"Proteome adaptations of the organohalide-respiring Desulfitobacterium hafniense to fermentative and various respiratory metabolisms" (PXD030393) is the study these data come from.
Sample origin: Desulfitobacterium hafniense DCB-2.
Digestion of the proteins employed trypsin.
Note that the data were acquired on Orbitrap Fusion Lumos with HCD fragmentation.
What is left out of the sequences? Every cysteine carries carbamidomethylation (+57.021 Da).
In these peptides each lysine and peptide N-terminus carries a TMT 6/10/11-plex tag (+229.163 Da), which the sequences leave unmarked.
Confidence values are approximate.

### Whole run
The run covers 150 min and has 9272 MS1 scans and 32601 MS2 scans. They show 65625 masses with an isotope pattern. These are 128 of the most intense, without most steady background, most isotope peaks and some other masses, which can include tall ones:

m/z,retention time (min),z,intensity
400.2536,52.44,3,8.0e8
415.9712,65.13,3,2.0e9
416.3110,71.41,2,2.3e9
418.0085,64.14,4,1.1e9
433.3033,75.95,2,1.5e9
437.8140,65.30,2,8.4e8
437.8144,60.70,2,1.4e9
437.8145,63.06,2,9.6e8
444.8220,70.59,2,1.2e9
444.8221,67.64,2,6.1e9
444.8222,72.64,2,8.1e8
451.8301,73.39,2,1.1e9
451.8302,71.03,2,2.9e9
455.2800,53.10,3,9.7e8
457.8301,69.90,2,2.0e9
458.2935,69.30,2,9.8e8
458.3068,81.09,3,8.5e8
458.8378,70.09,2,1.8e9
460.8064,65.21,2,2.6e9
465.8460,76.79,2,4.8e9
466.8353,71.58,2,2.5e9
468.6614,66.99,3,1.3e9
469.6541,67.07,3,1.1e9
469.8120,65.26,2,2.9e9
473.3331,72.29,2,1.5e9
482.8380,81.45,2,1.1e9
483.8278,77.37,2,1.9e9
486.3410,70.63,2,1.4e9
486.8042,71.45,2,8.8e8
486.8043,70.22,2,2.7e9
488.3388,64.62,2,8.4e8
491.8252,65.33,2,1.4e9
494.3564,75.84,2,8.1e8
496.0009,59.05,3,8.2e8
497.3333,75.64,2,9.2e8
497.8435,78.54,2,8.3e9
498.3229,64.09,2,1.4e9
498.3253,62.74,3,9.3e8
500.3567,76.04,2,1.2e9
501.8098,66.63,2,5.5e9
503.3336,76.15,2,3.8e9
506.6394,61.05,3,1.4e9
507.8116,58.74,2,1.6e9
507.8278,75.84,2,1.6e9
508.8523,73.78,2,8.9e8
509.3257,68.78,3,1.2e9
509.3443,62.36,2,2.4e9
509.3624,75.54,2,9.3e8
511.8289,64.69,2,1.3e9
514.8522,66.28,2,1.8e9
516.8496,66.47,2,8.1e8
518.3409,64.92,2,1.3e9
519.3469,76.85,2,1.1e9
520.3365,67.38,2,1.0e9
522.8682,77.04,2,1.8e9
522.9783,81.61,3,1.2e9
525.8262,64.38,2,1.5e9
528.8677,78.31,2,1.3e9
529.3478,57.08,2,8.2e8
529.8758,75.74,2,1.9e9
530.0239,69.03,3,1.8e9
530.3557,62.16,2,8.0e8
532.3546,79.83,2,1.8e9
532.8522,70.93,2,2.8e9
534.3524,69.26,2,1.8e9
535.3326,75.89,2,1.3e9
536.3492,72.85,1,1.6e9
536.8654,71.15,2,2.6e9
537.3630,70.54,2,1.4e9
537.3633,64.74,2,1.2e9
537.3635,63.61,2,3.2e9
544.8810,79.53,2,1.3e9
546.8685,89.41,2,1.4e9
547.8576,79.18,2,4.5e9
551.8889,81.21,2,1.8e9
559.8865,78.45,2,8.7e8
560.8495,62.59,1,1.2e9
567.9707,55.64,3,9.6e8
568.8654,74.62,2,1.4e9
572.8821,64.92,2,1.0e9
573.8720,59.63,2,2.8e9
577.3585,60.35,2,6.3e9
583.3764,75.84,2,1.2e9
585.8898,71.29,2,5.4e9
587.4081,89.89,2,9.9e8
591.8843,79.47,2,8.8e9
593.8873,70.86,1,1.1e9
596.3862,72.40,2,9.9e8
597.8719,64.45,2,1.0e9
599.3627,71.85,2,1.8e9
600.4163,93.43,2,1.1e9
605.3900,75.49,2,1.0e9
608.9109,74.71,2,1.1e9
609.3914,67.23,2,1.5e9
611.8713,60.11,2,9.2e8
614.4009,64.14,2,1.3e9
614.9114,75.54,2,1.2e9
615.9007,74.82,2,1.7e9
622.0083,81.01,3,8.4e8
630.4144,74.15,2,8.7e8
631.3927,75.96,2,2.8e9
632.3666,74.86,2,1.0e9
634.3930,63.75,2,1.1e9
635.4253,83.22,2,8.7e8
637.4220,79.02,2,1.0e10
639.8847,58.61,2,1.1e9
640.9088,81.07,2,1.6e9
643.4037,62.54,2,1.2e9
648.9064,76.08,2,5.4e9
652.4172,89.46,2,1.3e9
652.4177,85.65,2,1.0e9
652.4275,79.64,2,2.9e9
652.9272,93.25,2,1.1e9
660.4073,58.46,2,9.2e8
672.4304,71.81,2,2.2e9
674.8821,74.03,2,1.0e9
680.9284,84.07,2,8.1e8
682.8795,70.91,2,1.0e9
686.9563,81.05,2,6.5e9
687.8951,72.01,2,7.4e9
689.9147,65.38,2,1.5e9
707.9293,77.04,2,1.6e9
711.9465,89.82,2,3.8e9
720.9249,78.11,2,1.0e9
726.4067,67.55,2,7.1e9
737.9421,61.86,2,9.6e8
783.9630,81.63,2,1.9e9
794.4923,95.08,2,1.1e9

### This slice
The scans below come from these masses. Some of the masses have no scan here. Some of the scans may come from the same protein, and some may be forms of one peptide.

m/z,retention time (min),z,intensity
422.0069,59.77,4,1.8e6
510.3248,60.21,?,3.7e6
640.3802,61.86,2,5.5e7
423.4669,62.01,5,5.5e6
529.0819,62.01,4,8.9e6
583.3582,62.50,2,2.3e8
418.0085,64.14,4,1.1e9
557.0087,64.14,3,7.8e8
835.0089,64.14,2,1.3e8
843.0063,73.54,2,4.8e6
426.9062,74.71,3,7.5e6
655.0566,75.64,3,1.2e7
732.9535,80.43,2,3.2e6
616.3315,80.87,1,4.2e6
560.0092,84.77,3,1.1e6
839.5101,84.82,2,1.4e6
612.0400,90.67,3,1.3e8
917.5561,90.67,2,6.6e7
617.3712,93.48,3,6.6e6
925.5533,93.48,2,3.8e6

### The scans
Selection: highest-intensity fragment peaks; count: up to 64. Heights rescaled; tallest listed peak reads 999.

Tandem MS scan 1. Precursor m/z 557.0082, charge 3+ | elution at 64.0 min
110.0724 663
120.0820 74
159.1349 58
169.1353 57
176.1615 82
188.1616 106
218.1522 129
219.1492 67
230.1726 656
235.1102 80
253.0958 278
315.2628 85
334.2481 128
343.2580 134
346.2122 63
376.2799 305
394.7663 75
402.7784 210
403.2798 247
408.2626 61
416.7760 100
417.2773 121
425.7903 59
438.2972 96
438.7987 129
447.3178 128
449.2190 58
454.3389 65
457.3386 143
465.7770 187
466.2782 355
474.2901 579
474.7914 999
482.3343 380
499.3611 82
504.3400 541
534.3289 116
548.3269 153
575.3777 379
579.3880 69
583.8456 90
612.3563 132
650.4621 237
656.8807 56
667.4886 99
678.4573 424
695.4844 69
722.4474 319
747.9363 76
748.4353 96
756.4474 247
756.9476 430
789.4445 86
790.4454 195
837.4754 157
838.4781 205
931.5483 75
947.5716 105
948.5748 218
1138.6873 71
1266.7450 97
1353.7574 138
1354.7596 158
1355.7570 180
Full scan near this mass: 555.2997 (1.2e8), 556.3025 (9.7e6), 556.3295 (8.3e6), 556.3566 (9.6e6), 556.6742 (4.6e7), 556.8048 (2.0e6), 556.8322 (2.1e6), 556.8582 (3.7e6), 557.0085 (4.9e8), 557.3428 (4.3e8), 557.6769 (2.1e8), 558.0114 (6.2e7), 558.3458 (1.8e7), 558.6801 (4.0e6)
Explained peaks: 376.2799 -> y1 +K, 447.3178 -> y2 +A, 504.3400 -> y3 +G, 575.3777 -> y4 +A, 722.4474 -> y5 +F, 837.4754 -> y6 +D, 343.2580 -> b1 +L, 499.3611 -> b2 +R, 695.4844 -> b4 +PV, 416.7760 -> b5++ +H, 947.5716 -> b6 +D, 474.2901 -> b6++, 482.3343 -> b2-NH3, 579.3880 -> b3-NH3, 678.4573 -> b4-NH3, 408.2626 -> b5-NH3++, 465.7770 -> b6-NH3++, 315.2628 -> a1, 667.4886 -> a4, 449.2190 -> int(PVHD), 110.0724 -> H immonium, 120.0820 -> F immonium, 230.1726 -> intact tag
Sequence: LRPVHDFAGAK (0.99)
Protein: 3-chloro-4-hydroxyphenylacetate reductive dehalogenase (cprA, P81594)

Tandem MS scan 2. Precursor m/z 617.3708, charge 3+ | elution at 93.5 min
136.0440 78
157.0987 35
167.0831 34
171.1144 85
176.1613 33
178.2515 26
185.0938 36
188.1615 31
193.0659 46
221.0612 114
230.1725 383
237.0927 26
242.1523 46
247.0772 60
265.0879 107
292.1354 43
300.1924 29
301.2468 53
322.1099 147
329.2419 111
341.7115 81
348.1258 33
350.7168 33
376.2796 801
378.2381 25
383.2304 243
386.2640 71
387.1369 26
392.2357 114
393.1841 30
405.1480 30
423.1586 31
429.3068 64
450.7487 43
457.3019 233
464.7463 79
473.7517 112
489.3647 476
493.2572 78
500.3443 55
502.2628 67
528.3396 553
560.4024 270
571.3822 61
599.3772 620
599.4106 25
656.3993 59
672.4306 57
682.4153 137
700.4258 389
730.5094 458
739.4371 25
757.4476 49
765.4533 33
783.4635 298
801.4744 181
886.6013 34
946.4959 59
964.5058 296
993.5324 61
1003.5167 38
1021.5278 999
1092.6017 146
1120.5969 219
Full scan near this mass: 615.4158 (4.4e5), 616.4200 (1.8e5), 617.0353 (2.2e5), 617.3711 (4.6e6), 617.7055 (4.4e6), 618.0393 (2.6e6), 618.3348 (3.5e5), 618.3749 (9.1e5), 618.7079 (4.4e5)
Explained peaks: 376.2796 -> y1 +K, 489.3647 -> y2 +I, 560.4024 -> y3 +A, 730.5094 -> y5 +IG, 886.6013 -> y7 +GV, 329.2419 -> b1 +V, 386.2640 -> b2 +G, 457.3019 -> b3 +A, 528.3396 -> b4 +A, 599.3772 -> b5 +A, 700.4258 -> b6 +T, 801.4744 -> b7 +T, 964.5058 -> b8 +M[+31.9898], 1021.5278 -> b9 +G, 1120.5969 -> b10 +V, 599.4106 -> y4-H2O, 682.4153 -> b6-H2O, 783.4635 -> b7-H2O, 946.4959 -> b8-H2O, 1003.5167 -> b9-H2O, 301.2468 -> a1, 429.3068 -> a3, 500.3443 -> a4, 571.3822 -> a5, 672.4306 -> a6, 993.5324 -> a9, 1092.6017 -> a10, 157.0987 -> int(GV), 171.1144 -> int(IG), 193.0659 -> int(M[+31.9898]G-CO), 221.0612 -> int(M[+31.9898]G), 237.0927 -> int(TM[+31.9898]-CO), 242.1523 -> int(IGA), 247.0772 -> int(TM[+31.9898]-H2O), 265.0879 -> int(TM[+31.9898]), 322.1099 -> int(TM[+31.9898]G), 423.1586 -> int(TTM[+31.9898]G), 230.1725 -> intact tag
Sequence: VGAAATTM[+31.9898]GVIGAIK (0.90)
Protein: 3-chloro-4-hydroxyphenylacetate reductive dehalogenase (cprA, P81594)

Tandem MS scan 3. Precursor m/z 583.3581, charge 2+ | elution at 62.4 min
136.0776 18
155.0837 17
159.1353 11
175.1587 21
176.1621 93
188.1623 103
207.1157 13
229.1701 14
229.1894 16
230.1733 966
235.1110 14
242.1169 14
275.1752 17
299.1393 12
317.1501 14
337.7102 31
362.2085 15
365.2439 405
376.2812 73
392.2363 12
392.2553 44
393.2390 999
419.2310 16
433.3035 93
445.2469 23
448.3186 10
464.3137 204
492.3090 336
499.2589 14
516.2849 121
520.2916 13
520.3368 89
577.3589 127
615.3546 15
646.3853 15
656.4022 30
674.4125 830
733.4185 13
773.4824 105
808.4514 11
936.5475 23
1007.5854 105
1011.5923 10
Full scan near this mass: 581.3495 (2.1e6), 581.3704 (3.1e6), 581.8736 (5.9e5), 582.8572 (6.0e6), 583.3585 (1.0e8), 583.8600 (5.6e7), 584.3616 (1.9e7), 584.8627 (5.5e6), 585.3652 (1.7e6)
Explained peaks: 376.2812 -> y1 +K, 433.3035 -> y2 +G, 520.3368 -> y3 +S, 577.3589 -> y4 +G, 674.4125 -> y5 +P, 337.7102 -> y5++, 773.4824 -> y6 +V, 393.2390 -> b1 +Y, 492.3090 -> b2 +V, 646.3853 -> b4 +PG, 733.4185 -> b5 +S, 656.4022 -> y5-H2O, 365.2439 -> a1, 464.3137 -> a2, 155.0837 -> int(PG), 242.1169 -> int(PGS), 299.1393 -> int(PGSG), 136.0776 -> Y immonium, 230.1733 -> intact tag
Sequence: YVPGSGK (0.99)
Protein: 3-chloro-4-hydroxyphenylacetate reductive dehalogenase (cprA, P81594)

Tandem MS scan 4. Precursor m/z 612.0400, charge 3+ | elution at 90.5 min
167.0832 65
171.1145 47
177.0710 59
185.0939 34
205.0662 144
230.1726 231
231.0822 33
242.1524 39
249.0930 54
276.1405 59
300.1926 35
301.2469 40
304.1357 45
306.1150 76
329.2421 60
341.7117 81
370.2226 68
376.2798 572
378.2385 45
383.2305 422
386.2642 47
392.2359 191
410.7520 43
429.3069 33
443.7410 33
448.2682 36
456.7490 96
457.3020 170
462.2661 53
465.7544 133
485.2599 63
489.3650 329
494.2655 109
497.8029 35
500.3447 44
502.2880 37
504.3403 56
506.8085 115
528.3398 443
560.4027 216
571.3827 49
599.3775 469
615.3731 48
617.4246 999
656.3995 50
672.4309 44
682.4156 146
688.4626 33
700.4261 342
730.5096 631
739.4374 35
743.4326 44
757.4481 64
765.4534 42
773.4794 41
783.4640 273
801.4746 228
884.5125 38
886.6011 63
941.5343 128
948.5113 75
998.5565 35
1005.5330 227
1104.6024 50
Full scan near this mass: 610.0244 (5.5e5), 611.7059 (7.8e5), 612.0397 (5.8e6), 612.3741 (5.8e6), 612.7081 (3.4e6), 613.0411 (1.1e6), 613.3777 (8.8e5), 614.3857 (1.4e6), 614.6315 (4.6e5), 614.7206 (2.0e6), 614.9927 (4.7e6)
Relative to scan 2, this peptide measures about 15.99 Da lighter. Recurring here: that scan's b5, b6, b7, y1, y2, y3, y5 and y7. Shifted by that mass: that scan's b8 to 948.5113, b9 to 1005.5330, b10 to 1104.6024.
Explained peaks: 376.2798 -> y1 +K, 489.3650 -> y2 +I, 560.4027 -> y3 +A, 617.4246 -> y4 +G, 730.5096 -> y5 +I, 886.6011 -> y7 +GV, 329.2421 -> b1 +V, 386.2642 -> b2 +G, 457.3020 -> b3 +A, 528.3398 -> b4 +A, 599.3775 -> b5 +A, 700.4261 -> b6 +T, 801.4746 -> b7 +T, 948.5113 -> b8 +M[+15.9949], 1005.5330 -> b9 +G, 1104.6024 -> b10 +V, 682.4156 -> b6-H2O, 783.4640 -> b7-H2O, 884.5125 -> b8-CH4SO, 941.5343 -> b9-CH4SO, 301.2469 -> a1, 429.3069 -> a3, 500.3447 -> a4, 571.3827 -> a5, 672.4309 -> a6, 773.4794 -> a7, 171.1145 -> int(IG), 177.0710 -> int(M[+15.9949]G-CO), 205.0662 -> int(M[+15.9949]G), 231.0822 -> int(TM[+15.9949]-H2O), 242.1524 -> int(IGA), 249.0930 -> int(TM[+15.9949]), 304.1357 -> int(M[+15.9949]GV), 306.1150 -> int(TM[+15.9949]G), 230.1726 -> intact tag
Sequence: VGAAATTM[+15.9949]GVIGAIK (0.99)
Protein: 3-chloro-4-hydroxyphenylacetate reductive dehalogenase (cprA, P81594)

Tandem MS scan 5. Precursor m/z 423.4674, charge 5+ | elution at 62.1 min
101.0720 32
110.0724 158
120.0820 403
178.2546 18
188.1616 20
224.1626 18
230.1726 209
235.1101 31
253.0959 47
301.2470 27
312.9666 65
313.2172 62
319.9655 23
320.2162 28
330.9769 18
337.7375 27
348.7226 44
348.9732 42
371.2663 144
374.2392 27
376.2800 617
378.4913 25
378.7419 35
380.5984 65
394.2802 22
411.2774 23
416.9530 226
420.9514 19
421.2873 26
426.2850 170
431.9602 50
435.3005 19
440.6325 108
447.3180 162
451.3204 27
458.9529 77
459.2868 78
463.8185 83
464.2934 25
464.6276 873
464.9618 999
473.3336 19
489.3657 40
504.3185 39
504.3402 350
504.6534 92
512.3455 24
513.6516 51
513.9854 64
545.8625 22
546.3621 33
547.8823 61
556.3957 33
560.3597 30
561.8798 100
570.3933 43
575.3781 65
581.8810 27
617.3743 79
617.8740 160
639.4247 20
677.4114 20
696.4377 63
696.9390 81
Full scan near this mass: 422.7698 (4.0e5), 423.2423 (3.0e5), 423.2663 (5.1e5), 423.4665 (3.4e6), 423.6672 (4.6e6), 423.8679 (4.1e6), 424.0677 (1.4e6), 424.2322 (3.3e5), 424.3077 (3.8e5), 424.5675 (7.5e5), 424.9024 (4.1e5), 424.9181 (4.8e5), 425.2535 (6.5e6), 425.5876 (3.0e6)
Compared with scan 1, this peptide measures about 444.30 Da heavier. Recurring here: that scan's y1, y2, y3 and y4. Shifted by that mass, divided by the ion's charge: scan 1's b6++ to 696.4377 (b8++ here).
Explained peaks: 376.2800 -> y1 +K, 447.3180 -> y2 +A, 224.1626 -> y2++, 504.3402 -> y3 +G, 575.3781 -> y4 +A, 337.7375 -> b2++ +SK, 394.2802 -> b3++ +L, 570.3933 -> b6++ +RPV, 380.5984 -> b6+++, 426.2850 -> b7+++ +H, 696.4377 -> b8++ +D, 464.6276 -> b8+++, 513.6516 -> b9+++ +F, 463.8185 -> b4-NH3++, 512.3455 -> b5-NH3++, 561.8798 -> b6-NH3++, 253.0959 -> int(HD), 110.0724 -> H immonium, 120.0820 -> F immonium, 230.1726 -> intact tag, 464.9618 -> b8+++ iso1, 513.9854 -> b9+++ iso1, 696.9390 -> b8++ iso1
Sequence: SKLRPVHDFAGAK (0.99)
Protein: 3-chloro-4-hydroxyphenylacetate reductive dehalogenase (cprA, P81594)

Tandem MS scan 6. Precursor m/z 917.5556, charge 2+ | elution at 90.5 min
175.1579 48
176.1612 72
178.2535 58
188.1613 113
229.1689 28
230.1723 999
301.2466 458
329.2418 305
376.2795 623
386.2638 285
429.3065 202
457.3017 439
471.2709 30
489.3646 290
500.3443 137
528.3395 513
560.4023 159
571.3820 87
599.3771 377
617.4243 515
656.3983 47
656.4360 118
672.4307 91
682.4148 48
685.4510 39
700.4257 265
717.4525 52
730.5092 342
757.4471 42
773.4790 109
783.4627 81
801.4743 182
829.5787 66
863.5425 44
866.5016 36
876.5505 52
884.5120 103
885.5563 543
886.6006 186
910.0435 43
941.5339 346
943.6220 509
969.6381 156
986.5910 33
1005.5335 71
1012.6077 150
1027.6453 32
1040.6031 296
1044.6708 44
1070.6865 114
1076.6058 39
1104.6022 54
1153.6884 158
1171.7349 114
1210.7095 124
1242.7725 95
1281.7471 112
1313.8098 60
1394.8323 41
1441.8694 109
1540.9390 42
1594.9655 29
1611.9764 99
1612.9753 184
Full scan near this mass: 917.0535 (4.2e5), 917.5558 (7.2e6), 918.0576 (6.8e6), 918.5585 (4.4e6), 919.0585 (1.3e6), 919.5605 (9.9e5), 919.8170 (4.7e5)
Same neutral mass as scan 4, at another charge and at about the same time. Shared peaks include that scan's b9, b10, y1, y2, y3, y4, y5 and y7.
Explained peaks: 376.2795 -> y1 +K, 489.3646 -> y2 +I, 560.4023 -> y3 +A, 617.4243 -> y4 +G, 730.5092 -> y5 +I, 829.5787 -> y6 +V, 886.6006 -> y7 +G, 329.2418 -> b1 +V, 386.2638 -> b2 +G, 457.3017 -> b3 +A, 528.3395 -> b4 +A, 599.3771 -> b5 +A, 700.4257 -> b6 +T, 801.4743 -> b7 +T, 1005.5335 -> b9 +M[+15.9949]G, 1104.6022 -> b10 +V, 969.6381 -> y8-CH4SO, 1070.6865 -> y9-CH4SO, 1171.7349 -> y10-CH4SO, 1242.7725 -> y11-CH4SO, 1313.8098 -> y12-CH4SO, 1441.8694 -> y14-CH4SO, 682.4148 -> b6-H2O, 783.4627 -> b7-H2O, 884.5120 -> b8-CH4SO, 941.5339 -> b9-CH4SO, 1040.6031 -> b10-CH4SO, 1153.6884 -> b11-CH4SO, 1210.7095 -> b12-CH4SO, 1281.7471 -> b13-CH4SO, 1394.8323 -> b14-CH4SO, 301.2466 -> a1, 429.3065 -> a3, 500.3443 -> a4, 571.3820 -> a5, 672.4307 -> a6, 773.4790 -> a7, 1076.6058 -> a10, 885.5563 -> precursor-CH4SO++, 230.1723 -> intact tag
Sequence: VGAAATTM[+15.9949]GVIGAIK (0.99)
Protein: 3-chloro-4-hydroxyphenylacetate reductive dehalogenase (cprA, P81594)

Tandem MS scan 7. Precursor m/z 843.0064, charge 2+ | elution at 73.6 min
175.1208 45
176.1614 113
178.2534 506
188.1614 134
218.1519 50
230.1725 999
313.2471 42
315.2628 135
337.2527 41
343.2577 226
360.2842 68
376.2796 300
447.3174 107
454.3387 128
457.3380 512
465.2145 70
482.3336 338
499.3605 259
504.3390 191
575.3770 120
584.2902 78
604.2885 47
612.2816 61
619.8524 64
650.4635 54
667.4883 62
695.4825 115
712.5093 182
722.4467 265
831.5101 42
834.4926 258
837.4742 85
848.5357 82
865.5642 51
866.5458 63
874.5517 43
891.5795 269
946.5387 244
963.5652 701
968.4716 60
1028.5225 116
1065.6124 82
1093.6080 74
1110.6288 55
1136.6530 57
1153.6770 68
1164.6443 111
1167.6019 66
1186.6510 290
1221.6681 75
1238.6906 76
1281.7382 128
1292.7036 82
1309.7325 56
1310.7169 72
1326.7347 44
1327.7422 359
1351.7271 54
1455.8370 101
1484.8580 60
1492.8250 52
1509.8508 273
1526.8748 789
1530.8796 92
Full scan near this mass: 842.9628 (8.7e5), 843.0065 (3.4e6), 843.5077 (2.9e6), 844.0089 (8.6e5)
Relative to scan 1, this peptide measures about 16.00 Da heavier. Shared peaks include that scan's b2, b4, y1, y2, y3, y4, y5 and y6. Moved by the same mass: scan 1's b6 to 963.5652.
Explained peaks: 376.2796 -> y1 +K, 447.3174 -> y2 +A, 504.3390 -> y3 +G, 575.3770 -> y4 +A, 722.4467 -> y5 +F, 837.4742 -> y6 +D, 1186.6510 -> y9 +PVH[+15.9949], 343.2577 -> b1 +L, 499.3605 -> b2 +R, 695.4825 -> b4 +PV, 848.5357 -> b5 +H[+15.9949], 963.5652 -> b6 +D, 1110.6288 -> b7 +F, 1238.6906 -> b9 +AG, 619.8524 -> b9++, 1309.7325 -> b10 +A, 482.3336 -> b2-NH3, 831.5101 -> b5-NH3, 946.5387 -> b6-NH3, 1093.6080 -> b7-NH3, 1164.6443 -> b8-NH3, 1221.6681 -> b9-NH3, 1292.7036 -> b10-NH3, 315.2628 -> a1, 667.4883 -> a4, 1281.7382 -> a10, 834.4926 -> precursor-NH3++, 465.2145 -> int(PVH[+15.9949]D), 612.2816 -> int(PVH[+15.9949]DF), 230.1725 -> intact tag
Sequence: LRPVH[+15.9949]DFAGAK (0.70)
Protein: 3-chloro-4-hydroxyphenylacetate reductive dehalogenase (cprA, P81594), if the peptide is right

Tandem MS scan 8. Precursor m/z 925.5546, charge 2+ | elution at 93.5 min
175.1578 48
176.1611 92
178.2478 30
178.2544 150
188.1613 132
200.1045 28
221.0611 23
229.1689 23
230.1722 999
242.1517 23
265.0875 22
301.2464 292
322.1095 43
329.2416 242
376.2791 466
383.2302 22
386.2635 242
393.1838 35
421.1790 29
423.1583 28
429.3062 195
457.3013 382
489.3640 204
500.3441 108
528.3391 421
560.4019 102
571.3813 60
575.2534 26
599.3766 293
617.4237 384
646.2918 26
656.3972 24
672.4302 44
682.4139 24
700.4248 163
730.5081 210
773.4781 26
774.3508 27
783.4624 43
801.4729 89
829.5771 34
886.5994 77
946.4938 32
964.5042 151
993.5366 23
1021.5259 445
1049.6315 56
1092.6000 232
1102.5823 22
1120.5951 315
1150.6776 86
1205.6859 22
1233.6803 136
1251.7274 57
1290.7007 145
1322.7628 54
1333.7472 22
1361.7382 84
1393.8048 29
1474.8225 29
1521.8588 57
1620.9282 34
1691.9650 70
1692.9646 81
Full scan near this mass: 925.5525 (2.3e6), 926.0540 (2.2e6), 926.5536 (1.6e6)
Same neutral mass as scan 2, at another charge and at about the same time. Recurring here: scan 2's b8, b9, b10, y1, y2, y3, y5 and y7.
Explained peaks: 376.2791 -> y1 +K, 489.3640 -> y2 +I, 560.4019 -> y3 +A, 617.4237 -> y4 +G, 730.5081 -> y5 +I, 829.5771 -> y6 +V, 886.5994 -> y7 +G, 1049.6315 -> y8 +M[+31.9898], 1150.6776 -> y9 +T, 1251.7274 -> y10 +T, 1322.7628 -> y11 +A, 1393.8048 -> y12 +A, 1521.8588 -> y14 +GA, 329.2416 -> b1 +V, 386.2635 -> b2 +G, 457.3013 -> b3 +A, 528.3391 -> b4 +A, 599.3766 -> b5 +A, 700.4248 -> b6 +T, 801.4729 -> b7 +T, 964.5042 -> b8 +M[+31.9898], 1021.5259 -> b9 +G, 1120.5951 -> b10 +V, 1233.6803 -> b11 +I, 1290.7007 -> b12 +G, 1361.7382 -> b13 +A, 1474.8225 -> b14 +I, 682.4139 -> b6-H2O, 783.4624 -> b7-H2O, 946.4938 -> b8-H2O, 1102.5823 -> b10-H2O, 301.2464 -> a1, 429.3062 -> a3, 500.3441 -> a4, 571.3813 -> a5, 672.4302 -> a6, 773.4781 -> a7, 993.5366 -> a9, 1092.6000 -> a10, 1205.6859 -> a11, 1333.7472 -> a13, 200.1045 -> int(GAA), 221.0611 -> int(M[+31.9898]G), 242.1517 -> int(IGA), 265.0875 -> int(TM[+31.9898]), 322.1095 -> int(TM[+31.9898]G), 421.1790 -> int(TM[+31.9898]GV), 423.1583 -> int(TTM[+31.9898]G), 230.1722 -> intact tag
Sequence: VGAAATTM[+31.9898]GVIGAIK (0.90)
Protein: 3-chloro-4-hydroxyphenylacetate reductive dehalogenase (cprA, P81594)

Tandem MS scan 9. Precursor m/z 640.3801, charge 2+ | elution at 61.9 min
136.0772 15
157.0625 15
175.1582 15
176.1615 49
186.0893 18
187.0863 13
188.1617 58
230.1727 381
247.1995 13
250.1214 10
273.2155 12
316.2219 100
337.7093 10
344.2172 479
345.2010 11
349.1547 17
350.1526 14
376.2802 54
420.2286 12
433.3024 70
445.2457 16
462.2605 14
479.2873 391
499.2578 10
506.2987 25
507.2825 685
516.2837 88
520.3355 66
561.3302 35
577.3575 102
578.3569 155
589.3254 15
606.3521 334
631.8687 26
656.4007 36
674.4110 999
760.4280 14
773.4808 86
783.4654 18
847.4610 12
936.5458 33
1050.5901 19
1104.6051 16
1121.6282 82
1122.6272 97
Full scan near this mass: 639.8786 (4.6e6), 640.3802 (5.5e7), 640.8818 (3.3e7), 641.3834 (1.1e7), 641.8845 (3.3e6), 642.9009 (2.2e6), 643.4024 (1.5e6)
Against scan 3, this peptide measures about 114.04 Da heavier. The peaks in common include that scan's y1, y2, y3, y4, y5, y5++ and y6. Shifted by that mass: scan 3's b1 to 507.2825 (b2 here), b2 to 606.3521 (b3 here), b4 to 760.4280 (b5 here), b5 to 847.4610 (b6 here).
Explained peaks: 376.2802 -> y1 +K, 433.3024 -> y2 +G, 520.3355 -> y3 +S, 577.3575 -> y4 +G, 674.4110 -> y5 +P, 337.7093 -> y5++, 773.4808 -> y6 +V, 936.5458 -> y7 +Y, 344.2172 -> b1 +N, 507.2825 -> b2 +Y, 606.3521 -> b3 +V, 760.4280 -> b5 +PG, 847.4610 -> b6 +S, 656.4007 -> y5-H2O, 589.3254 -> b3-NH3, 316.2219 -> a1, 479.2873 -> a2, 578.3569 -> a3, 631.8687 -> precursor-NH3++, 136.0772 -> Y immonium, 230.1727 -> intact tag
Sequence: NYVPGSGK (0.99)
Protein: 3-chloro-4-hydroxyphenylacetate reductive dehalogenase (cprA, P81594)

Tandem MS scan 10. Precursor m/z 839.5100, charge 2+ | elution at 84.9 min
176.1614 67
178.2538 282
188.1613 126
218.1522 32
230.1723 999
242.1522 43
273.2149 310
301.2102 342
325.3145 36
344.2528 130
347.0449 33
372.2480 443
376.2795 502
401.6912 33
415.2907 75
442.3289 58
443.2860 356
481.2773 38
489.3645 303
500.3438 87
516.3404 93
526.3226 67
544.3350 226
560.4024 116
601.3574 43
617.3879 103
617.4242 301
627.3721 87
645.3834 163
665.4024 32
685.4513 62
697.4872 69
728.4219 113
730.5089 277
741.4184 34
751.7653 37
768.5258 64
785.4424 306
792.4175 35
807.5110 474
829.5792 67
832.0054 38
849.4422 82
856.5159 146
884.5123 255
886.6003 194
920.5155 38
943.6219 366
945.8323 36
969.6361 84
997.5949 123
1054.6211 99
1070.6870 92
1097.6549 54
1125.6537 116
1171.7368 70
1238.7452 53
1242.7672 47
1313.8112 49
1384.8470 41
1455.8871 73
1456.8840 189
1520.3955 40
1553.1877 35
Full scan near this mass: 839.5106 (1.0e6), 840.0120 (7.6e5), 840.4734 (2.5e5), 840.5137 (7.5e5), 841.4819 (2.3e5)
Against scan 6, the neutral mass is about 156.09 Da lighter. Recurring here: that scan's y1, y2, y3, y4, y5, y6 and y7. Moved by the same mass: scan 6's b3 to 301.2102 (b1 here), b4 to 372.2480 (b2 here), b5 to 443.2860 (b3 here), b6 to 544.3350 (b4 here), b7 to 645.3834 (b5 here).
Explained peaks: 376.2795 -> y1 +K, 489.3645 -> y2 +I, 560.4024 -> y3 +A, 617.4242 -> y4 +G, 730.5089 -> y5 +I, 829.5792 -> y6 +V, 415.2907 -> y6++, 886.6003 -> y7 +G, 301.2102 -> b1 +A, 372.2480 -> b2 +A, 443.2860 -> b3 +A, 544.3350 -> b4 +T, 645.3834 -> b5 +T, 792.4175 -> b6 +M[+15.9949], 849.4422 -> b7 +G, 969.6361 -> y8-CH4SO, 1070.6870 -> y9-CH4SO, 1171.7368 -> y10-CH4SO, 1242.7672 -> y11-CH4SO, 1313.8112 -> y12-CH4SO, 526.3226 -> b4-H2O, 627.3721 -> b5-H2O, 728.4219 -> b6-CH4SO, 785.4424 -> b7-CH4SO, 884.5123 -> b8-CH4SO, 997.5949 -> b9-CH4SO, 1054.6211 -> b10-CH4SO, 1125.6537 -> b11-CH4SO, 1238.7452 -> b12-CH4SO, 273.2149 -> a1, 344.2528 -> a2, 516.3404 -> a4, 617.3879 -> a5, 807.5110 -> precursor-CH4SO++, 242.1522 -> int(IGA), 230.1723 -> intact tag
Sequence: AAATTM[+15.9949]GVIGAIK (0.99)
Protein: 3-chloro-4-hydroxyphenylacetate reductive dehalogenase (cprA, P81594)

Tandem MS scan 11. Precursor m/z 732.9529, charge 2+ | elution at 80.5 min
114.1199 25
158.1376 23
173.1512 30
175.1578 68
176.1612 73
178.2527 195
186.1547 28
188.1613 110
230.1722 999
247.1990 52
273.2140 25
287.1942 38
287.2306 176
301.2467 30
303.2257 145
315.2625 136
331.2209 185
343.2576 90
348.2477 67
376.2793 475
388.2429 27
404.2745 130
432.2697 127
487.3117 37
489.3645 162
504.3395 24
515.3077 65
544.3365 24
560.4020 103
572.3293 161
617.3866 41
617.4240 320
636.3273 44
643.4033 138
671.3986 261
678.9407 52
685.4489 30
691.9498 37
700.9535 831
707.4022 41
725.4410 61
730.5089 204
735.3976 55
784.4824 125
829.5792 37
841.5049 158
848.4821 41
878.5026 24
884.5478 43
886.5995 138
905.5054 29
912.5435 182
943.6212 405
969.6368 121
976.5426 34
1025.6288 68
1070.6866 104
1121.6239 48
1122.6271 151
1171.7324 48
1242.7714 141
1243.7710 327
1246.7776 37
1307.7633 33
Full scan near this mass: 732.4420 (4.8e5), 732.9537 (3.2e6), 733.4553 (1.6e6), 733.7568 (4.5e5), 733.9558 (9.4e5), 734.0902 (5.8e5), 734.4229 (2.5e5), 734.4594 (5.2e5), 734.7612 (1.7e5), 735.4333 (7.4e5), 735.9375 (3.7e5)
Relative to scan 10, this peptide measures about 213.11 Da lighter. Recurring here: scan 10's y1, y2, y3, y4, y5, y6 and y7. Shifted by that mass: scan 10's b4 to 331.2209 (b1 here), b5 to 432.2697 (b2 here), b7 to 636.3273 (b4 here).
Explained peaks: 376.2793 -> y1 +K, 489.3645 -> y2 +I, 560.4020 -> y3 +A, 617.4240 -> y4 +G, 730.5089 -> y5 +I, 829.5792 -> y6 +V, 886.5995 -> y7 +G, 331.2209 -> b1 +T, 432.2697 -> b2 +T, 636.3273 -> b4 +M[+15.9949]G, 735.3976 -> b5 +V, 848.4821 -> b6 +I, 905.5054 -> b7 +G, 976.5426 -> b8 +A, 969.6368 -> y8-CH4SO, 1070.6866 -> y9-CH4SO, 515.3077 -> b3-CH4SO, 572.3293 -> b4-CH4SO, 671.3986 -> b5-CH4SO, 784.4824 -> b6-CH4SO, 841.5049 -> b7-CH4SO, 912.5435 -> b8-CH4SO, 1025.6288 -> b9-CH4SO, 303.2257 -> a1, 404.2745 -> a2, 707.4022 -> a5, 700.9535 -> precursor-CH4SO++, 230.1722 -> intact tag
Sequence: TTM[+15.9949]GVIGAIK (0.99)
Protein: 3-chloro-4-hydroxyphenylacetate reductive dehalogenase (cprA, P81594)

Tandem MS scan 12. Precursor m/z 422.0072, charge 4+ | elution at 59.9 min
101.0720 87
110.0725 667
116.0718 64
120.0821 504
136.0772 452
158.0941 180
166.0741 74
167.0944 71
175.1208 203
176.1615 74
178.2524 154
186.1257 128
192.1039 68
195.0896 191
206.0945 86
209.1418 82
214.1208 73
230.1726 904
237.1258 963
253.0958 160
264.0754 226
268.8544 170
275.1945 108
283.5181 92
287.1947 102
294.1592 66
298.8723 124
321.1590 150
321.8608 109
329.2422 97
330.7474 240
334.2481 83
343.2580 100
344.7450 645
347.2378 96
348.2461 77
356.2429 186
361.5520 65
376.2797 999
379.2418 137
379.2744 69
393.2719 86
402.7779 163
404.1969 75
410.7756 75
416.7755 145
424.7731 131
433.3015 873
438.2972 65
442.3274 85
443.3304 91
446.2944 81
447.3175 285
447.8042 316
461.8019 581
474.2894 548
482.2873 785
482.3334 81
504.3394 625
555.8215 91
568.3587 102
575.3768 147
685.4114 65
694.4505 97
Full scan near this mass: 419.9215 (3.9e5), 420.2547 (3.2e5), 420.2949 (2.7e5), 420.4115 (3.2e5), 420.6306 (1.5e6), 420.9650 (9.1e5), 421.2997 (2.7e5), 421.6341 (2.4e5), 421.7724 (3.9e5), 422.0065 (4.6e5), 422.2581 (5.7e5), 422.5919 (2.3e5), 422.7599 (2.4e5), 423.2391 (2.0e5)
Compared with scan 1, the neutral mass is about 16.00 Da heavier. The peaks in common include that scan's b1, y1, y2, y3 and y4. Moved by the same mass, divided by the ion's charge: that scan's b5++ to 424.7731, b6++ to 482.2873.
Explained peaks: 376.2797 -> y1 +K, 447.3175 -> y2 +A, 504.3394 -> y3 +G, 575.3768 -> y4 +A, 343.2580 -> b1 +L, 356.2429 -> b4++ +RP[+15.9949]V, 424.7731 -> b5++ +H, 283.5181 -> b5+++, 482.2873 -> b6++ +D, 321.8608 -> b6+++, 555.8215 -> b7++ +F, 482.3334 -> b2-NH3, 694.4505 -> b4-NH3, 347.2378 -> b4-H2O++, 110.0725 -> H immonium, 120.0821 -> F immonium, 230.1726 -> intact tag
Sequence: LRP[+15.9949]VHDFAGAK (0.60); LRPVH[+15.9949]DFAGAK (0.10)
Protein: 3-chloro-4-hydroxyphenylacetate reductive dehalogenase (cprA, P81594), if the peptide is right

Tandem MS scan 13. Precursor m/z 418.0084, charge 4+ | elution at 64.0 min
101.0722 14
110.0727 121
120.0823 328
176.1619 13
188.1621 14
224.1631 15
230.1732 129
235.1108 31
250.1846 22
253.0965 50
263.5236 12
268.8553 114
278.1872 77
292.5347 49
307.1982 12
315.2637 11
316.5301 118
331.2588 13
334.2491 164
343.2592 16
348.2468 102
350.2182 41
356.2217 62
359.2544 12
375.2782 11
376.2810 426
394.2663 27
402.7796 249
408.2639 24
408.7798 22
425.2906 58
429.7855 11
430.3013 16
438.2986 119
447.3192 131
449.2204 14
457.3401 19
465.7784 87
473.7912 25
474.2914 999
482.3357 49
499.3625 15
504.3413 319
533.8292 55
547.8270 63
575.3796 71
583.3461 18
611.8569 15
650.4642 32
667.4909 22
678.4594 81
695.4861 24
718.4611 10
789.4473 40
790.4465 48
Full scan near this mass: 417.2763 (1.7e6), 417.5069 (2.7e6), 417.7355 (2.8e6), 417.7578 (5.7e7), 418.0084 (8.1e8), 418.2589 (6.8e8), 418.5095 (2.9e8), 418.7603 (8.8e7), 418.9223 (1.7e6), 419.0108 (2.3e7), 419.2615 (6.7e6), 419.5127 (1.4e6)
The same neutral mass as scan 1, at another charge and at about the same time. The peaks in common include scan 1's b1, b2, b4, b6++, y1, y2, y3 and y4.
Explained peaks: 376.2810 -> y1 +K, 447.3192 -> y2 +A, 224.1631 -> y2++, 504.3413 -> y3 +G, 575.3796 -> y4 +A, 343.2592 -> b1 +L, 499.3625 -> b2 +R, 250.1846 -> b2++, 695.4861 -> b4 +PV, 348.2468 -> b4++, 278.1872 -> b5+++ +H, 474.2914 -> b6++ +D, 316.5301 -> b6+++, 547.8270 -> b7++ +F, 583.3461 -> b8++ +A, 611.8569 -> b9++ +G, 359.2544 -> y1-NH3, 482.3357 -> b2-NH3, 678.4594 -> b4-NH3, 408.2639 -> b5-NH3++, 465.7784 -> b6-NH3++, 315.2637 -> a1, 667.4909 -> a4, 253.0965 -> int(HD), 449.2204 -> int(PVHD), 110.0727 -> H immonium, 120.0823 -> F immonium, 230.1732 -> intact tag
Sequence: LRPVHDFAGAK (0.99)
Protein: 3-chloro-4-hydroxyphenylacetate reductive dehalogenase (cprA, P81594)

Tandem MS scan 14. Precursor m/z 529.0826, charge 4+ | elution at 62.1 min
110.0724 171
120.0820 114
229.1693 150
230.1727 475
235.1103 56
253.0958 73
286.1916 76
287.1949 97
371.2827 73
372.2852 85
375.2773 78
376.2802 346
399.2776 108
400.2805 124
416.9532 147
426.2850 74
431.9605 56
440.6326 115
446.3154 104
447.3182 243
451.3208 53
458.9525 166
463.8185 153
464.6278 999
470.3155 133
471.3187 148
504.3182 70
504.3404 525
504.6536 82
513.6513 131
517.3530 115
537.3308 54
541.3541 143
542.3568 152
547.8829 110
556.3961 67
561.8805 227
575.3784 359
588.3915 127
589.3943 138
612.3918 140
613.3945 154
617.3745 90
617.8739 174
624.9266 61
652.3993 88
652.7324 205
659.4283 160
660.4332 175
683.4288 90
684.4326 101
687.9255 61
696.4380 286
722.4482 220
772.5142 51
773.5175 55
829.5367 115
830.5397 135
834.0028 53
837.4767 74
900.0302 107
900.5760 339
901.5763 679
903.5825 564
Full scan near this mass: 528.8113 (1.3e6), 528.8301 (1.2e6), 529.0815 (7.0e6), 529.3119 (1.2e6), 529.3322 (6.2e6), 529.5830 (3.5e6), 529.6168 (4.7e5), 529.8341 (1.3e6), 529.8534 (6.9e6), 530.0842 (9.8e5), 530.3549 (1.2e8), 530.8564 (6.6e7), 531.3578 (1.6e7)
The same neutral mass as scan 5, in a different charge state and at about the same time. Shared peaks include that scan's b7+++, b8++, b8+++, b9+++, y1, y2, y3 and y4.
Explained peaks: 376.2802 -> y1 +K, 447.3182 -> y2 +A, 504.3404 -> y3 +G, 575.3784 -> y4 +A, 722.4482 -> y5 +F, 837.4767 -> y6 +D, 426.2850 -> b7+++, 696.4380 -> b8++ +D, 464.6278 -> b8+++, 513.6513 -> b9+++ +F, 537.3308 -> b10+++ +A, 834.0028 -> b11++ +G, 463.8185 -> b4-NH3++, 561.8805 -> b6-NH3++, 687.9255 -> b8-NH3++, 110.0724 -> H immonium, 120.0820 -> F immonium, 230.1727 -> intact tag
Sequence: SKLRPVHDFAGAK (0.99)
Protein: 3-chloro-4-hydroxyphenylacetate reductive dehalogenase (cprA, P81594)

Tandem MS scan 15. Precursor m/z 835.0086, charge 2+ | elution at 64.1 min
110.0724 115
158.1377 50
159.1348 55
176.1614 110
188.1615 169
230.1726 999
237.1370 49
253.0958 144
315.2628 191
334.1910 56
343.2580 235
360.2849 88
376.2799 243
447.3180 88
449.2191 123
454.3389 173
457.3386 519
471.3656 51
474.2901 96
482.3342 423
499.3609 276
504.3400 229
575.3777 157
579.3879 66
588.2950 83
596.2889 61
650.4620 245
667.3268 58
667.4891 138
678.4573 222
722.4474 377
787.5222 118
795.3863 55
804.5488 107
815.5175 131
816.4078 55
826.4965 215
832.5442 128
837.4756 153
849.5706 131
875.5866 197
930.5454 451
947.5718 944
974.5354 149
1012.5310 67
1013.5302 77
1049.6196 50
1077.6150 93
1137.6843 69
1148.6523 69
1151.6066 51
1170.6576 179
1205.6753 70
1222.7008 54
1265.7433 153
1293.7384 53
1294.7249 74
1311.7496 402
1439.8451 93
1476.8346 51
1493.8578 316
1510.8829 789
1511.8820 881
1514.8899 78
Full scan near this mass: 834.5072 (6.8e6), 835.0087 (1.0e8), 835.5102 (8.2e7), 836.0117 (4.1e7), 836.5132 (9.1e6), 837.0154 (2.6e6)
The same neutral mass as scan 1, in a different charge state and at about the same time. Shared peaks include scan 1's b6, b6++, y1, y2, y3, y4, y5 and y6.
Explained peaks: 376.2799 -> y1 +K, 447.3180 -> y2 +A, 504.3400 -> y3 +G, 575.3777 -> y4 +A, 722.4474 -> y5 +F, 837.4756 -> y6 +D, 974.5354 -> y7 +H, 1170.6576 -> y9 +PV, 343.2580 -> b1 +L, 499.3609 -> b2 +R, 832.5442 -> b5 +PVH, 947.5718 -> b6 +D, 474.2901 -> b6++, 1222.7008 -> b9 +FAG, 1293.7384 -> b10 +A, 482.3342 -> b2-NH3, 579.3879 -> b3-NH3, 678.4573 -> b4-NH3, 815.5175 -> b5-NH3, 930.5454 -> b6-NH3, 1077.6150 -> b7-NH3, 1148.6523 -> b8-NH3, 1205.6753 -> b9-NH3, 315.2628 -> a1, 471.3656 -> a2, 804.5488 -> a5, 1265.7433 -> a10, 826.4965 -> precursor-NH3++, 237.1370 -> int(VH), 253.0958 -> int(HD), 334.1910 -> int(PVH), 449.2191 -> int(PVHD), 596.2889 -> int(PVHDF), 667.3268 -> int(PVHDFA), 110.0724 -> H immonium, 230.1726 -> intact tag
Sequence: LRPVHDFAGAK (0.99)
Protein: 3-chloro-4-hydroxyphenylacetate reductive dehalogenase (cprA, P81594)

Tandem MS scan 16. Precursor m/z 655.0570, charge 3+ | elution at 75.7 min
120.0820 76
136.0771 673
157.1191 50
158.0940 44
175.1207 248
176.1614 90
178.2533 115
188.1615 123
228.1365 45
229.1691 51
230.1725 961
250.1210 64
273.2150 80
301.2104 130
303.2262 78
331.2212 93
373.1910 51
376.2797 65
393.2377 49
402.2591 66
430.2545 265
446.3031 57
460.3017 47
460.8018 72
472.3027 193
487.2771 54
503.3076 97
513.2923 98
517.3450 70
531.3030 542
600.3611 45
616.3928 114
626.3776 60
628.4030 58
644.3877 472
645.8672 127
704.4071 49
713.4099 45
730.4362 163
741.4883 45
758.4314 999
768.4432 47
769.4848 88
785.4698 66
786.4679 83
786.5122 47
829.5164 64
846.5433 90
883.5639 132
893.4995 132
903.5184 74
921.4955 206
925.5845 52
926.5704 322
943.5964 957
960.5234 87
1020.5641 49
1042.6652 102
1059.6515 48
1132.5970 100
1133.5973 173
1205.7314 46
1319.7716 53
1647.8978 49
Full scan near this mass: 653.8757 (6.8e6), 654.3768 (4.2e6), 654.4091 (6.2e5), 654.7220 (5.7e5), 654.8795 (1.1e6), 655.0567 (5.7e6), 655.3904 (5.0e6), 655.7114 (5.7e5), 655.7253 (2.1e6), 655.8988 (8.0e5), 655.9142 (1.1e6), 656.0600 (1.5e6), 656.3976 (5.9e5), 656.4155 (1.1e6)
Explained peaks: 175.1207 -> y1 +R, 846.5433 -> y6, 943.5964 -> y7 +P, 472.3027 -> y7++, 1042.6652 -> y8 +V, 1205.7314 -> y9 +Y, 1319.7716 -> y10 +N, 301.2104 -> b1 +A, 430.2545 -> b2 +E, 531.3030 -> b3 +T, 644.3877 -> b4 +L, 758.4314 -> b5 +N, 921.4955 -> b6 +Y, 1020.5641 -> b7 +V, 158.0940 -> y1-NH3, 829.5164 -> y6-NH3, 925.5845 -> y7-H2O, 926.5704 -> y7-NH3, 513.2923 -> b3-H2O, 626.3776 -> b4-H2O, 273.2150 -> a1, 402.2591 -> a2, 503.3076 -> a3, 616.3928 -> a4, 730.4362 -> a5, 893.4995 -> a6, 228.1365 -> int(LN), 769.4848 -> int(PGSGKI), 136.0771 -> Y immonium, 230.1725 -> intact tag
Sequence: AETLNYVPGSGKIR (0.99)
Protein: 3-chloro-4-hydroxyphenylacetate reductive dehalogenase (cprA, P81594)

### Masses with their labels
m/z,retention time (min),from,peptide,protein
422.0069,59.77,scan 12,LRP[+15.9949]VHDFAGAK (uncertain),"cprA, if the peptide is right"
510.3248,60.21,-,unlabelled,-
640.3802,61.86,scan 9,NYVPGSGK,cprA
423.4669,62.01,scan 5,SKLRPVHDFAGAK,cprA
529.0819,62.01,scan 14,SKLRPVHDFAGAK,cprA
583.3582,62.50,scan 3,YVPGSGK,cprA
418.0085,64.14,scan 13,LRPVHDFAGAK,cprA
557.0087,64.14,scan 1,LRPVHDFAGAK,cprA
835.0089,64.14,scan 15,LRPVHDFAGAK,cprA
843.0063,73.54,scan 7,LRPVH[+15.9949]DFAGAK (uncertain),"cprA, if the peptide is right"
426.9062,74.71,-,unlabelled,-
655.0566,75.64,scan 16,AETLNYVPGSGKIR,cprA
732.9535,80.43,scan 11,TTM[+15.9949]GVIGAIK,cprA
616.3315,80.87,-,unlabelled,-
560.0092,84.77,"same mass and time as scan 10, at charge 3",AAATTM[+15.9949]GVIGAIK,cprA
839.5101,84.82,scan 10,AAATTM[+15.9949]GVIGAIK,cprA
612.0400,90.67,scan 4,VGAAATTM[+15.9949]GVIGAIK,cprA
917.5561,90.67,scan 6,VGAAATTM[+15.9949]GVIGAIK,cprA
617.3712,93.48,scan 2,VGAAATTM[+31.9898]GVIGAIK,cprA
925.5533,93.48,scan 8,VGAAATTM[+31.9898]GVIGAIK,cprA

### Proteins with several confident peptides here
- Scans 1, 2, 3, 4, 5, 6, 8, 9, 10, 11, 13, 14, 15 and 16: 8 peptides of 3-chloro-4-hydroxyphenylacetate reductive dehalogenase (cprA, P81594). These scans cover residues 20-34 and 43-69 of its 445 residues. Scans 7 and 12 may belong here too.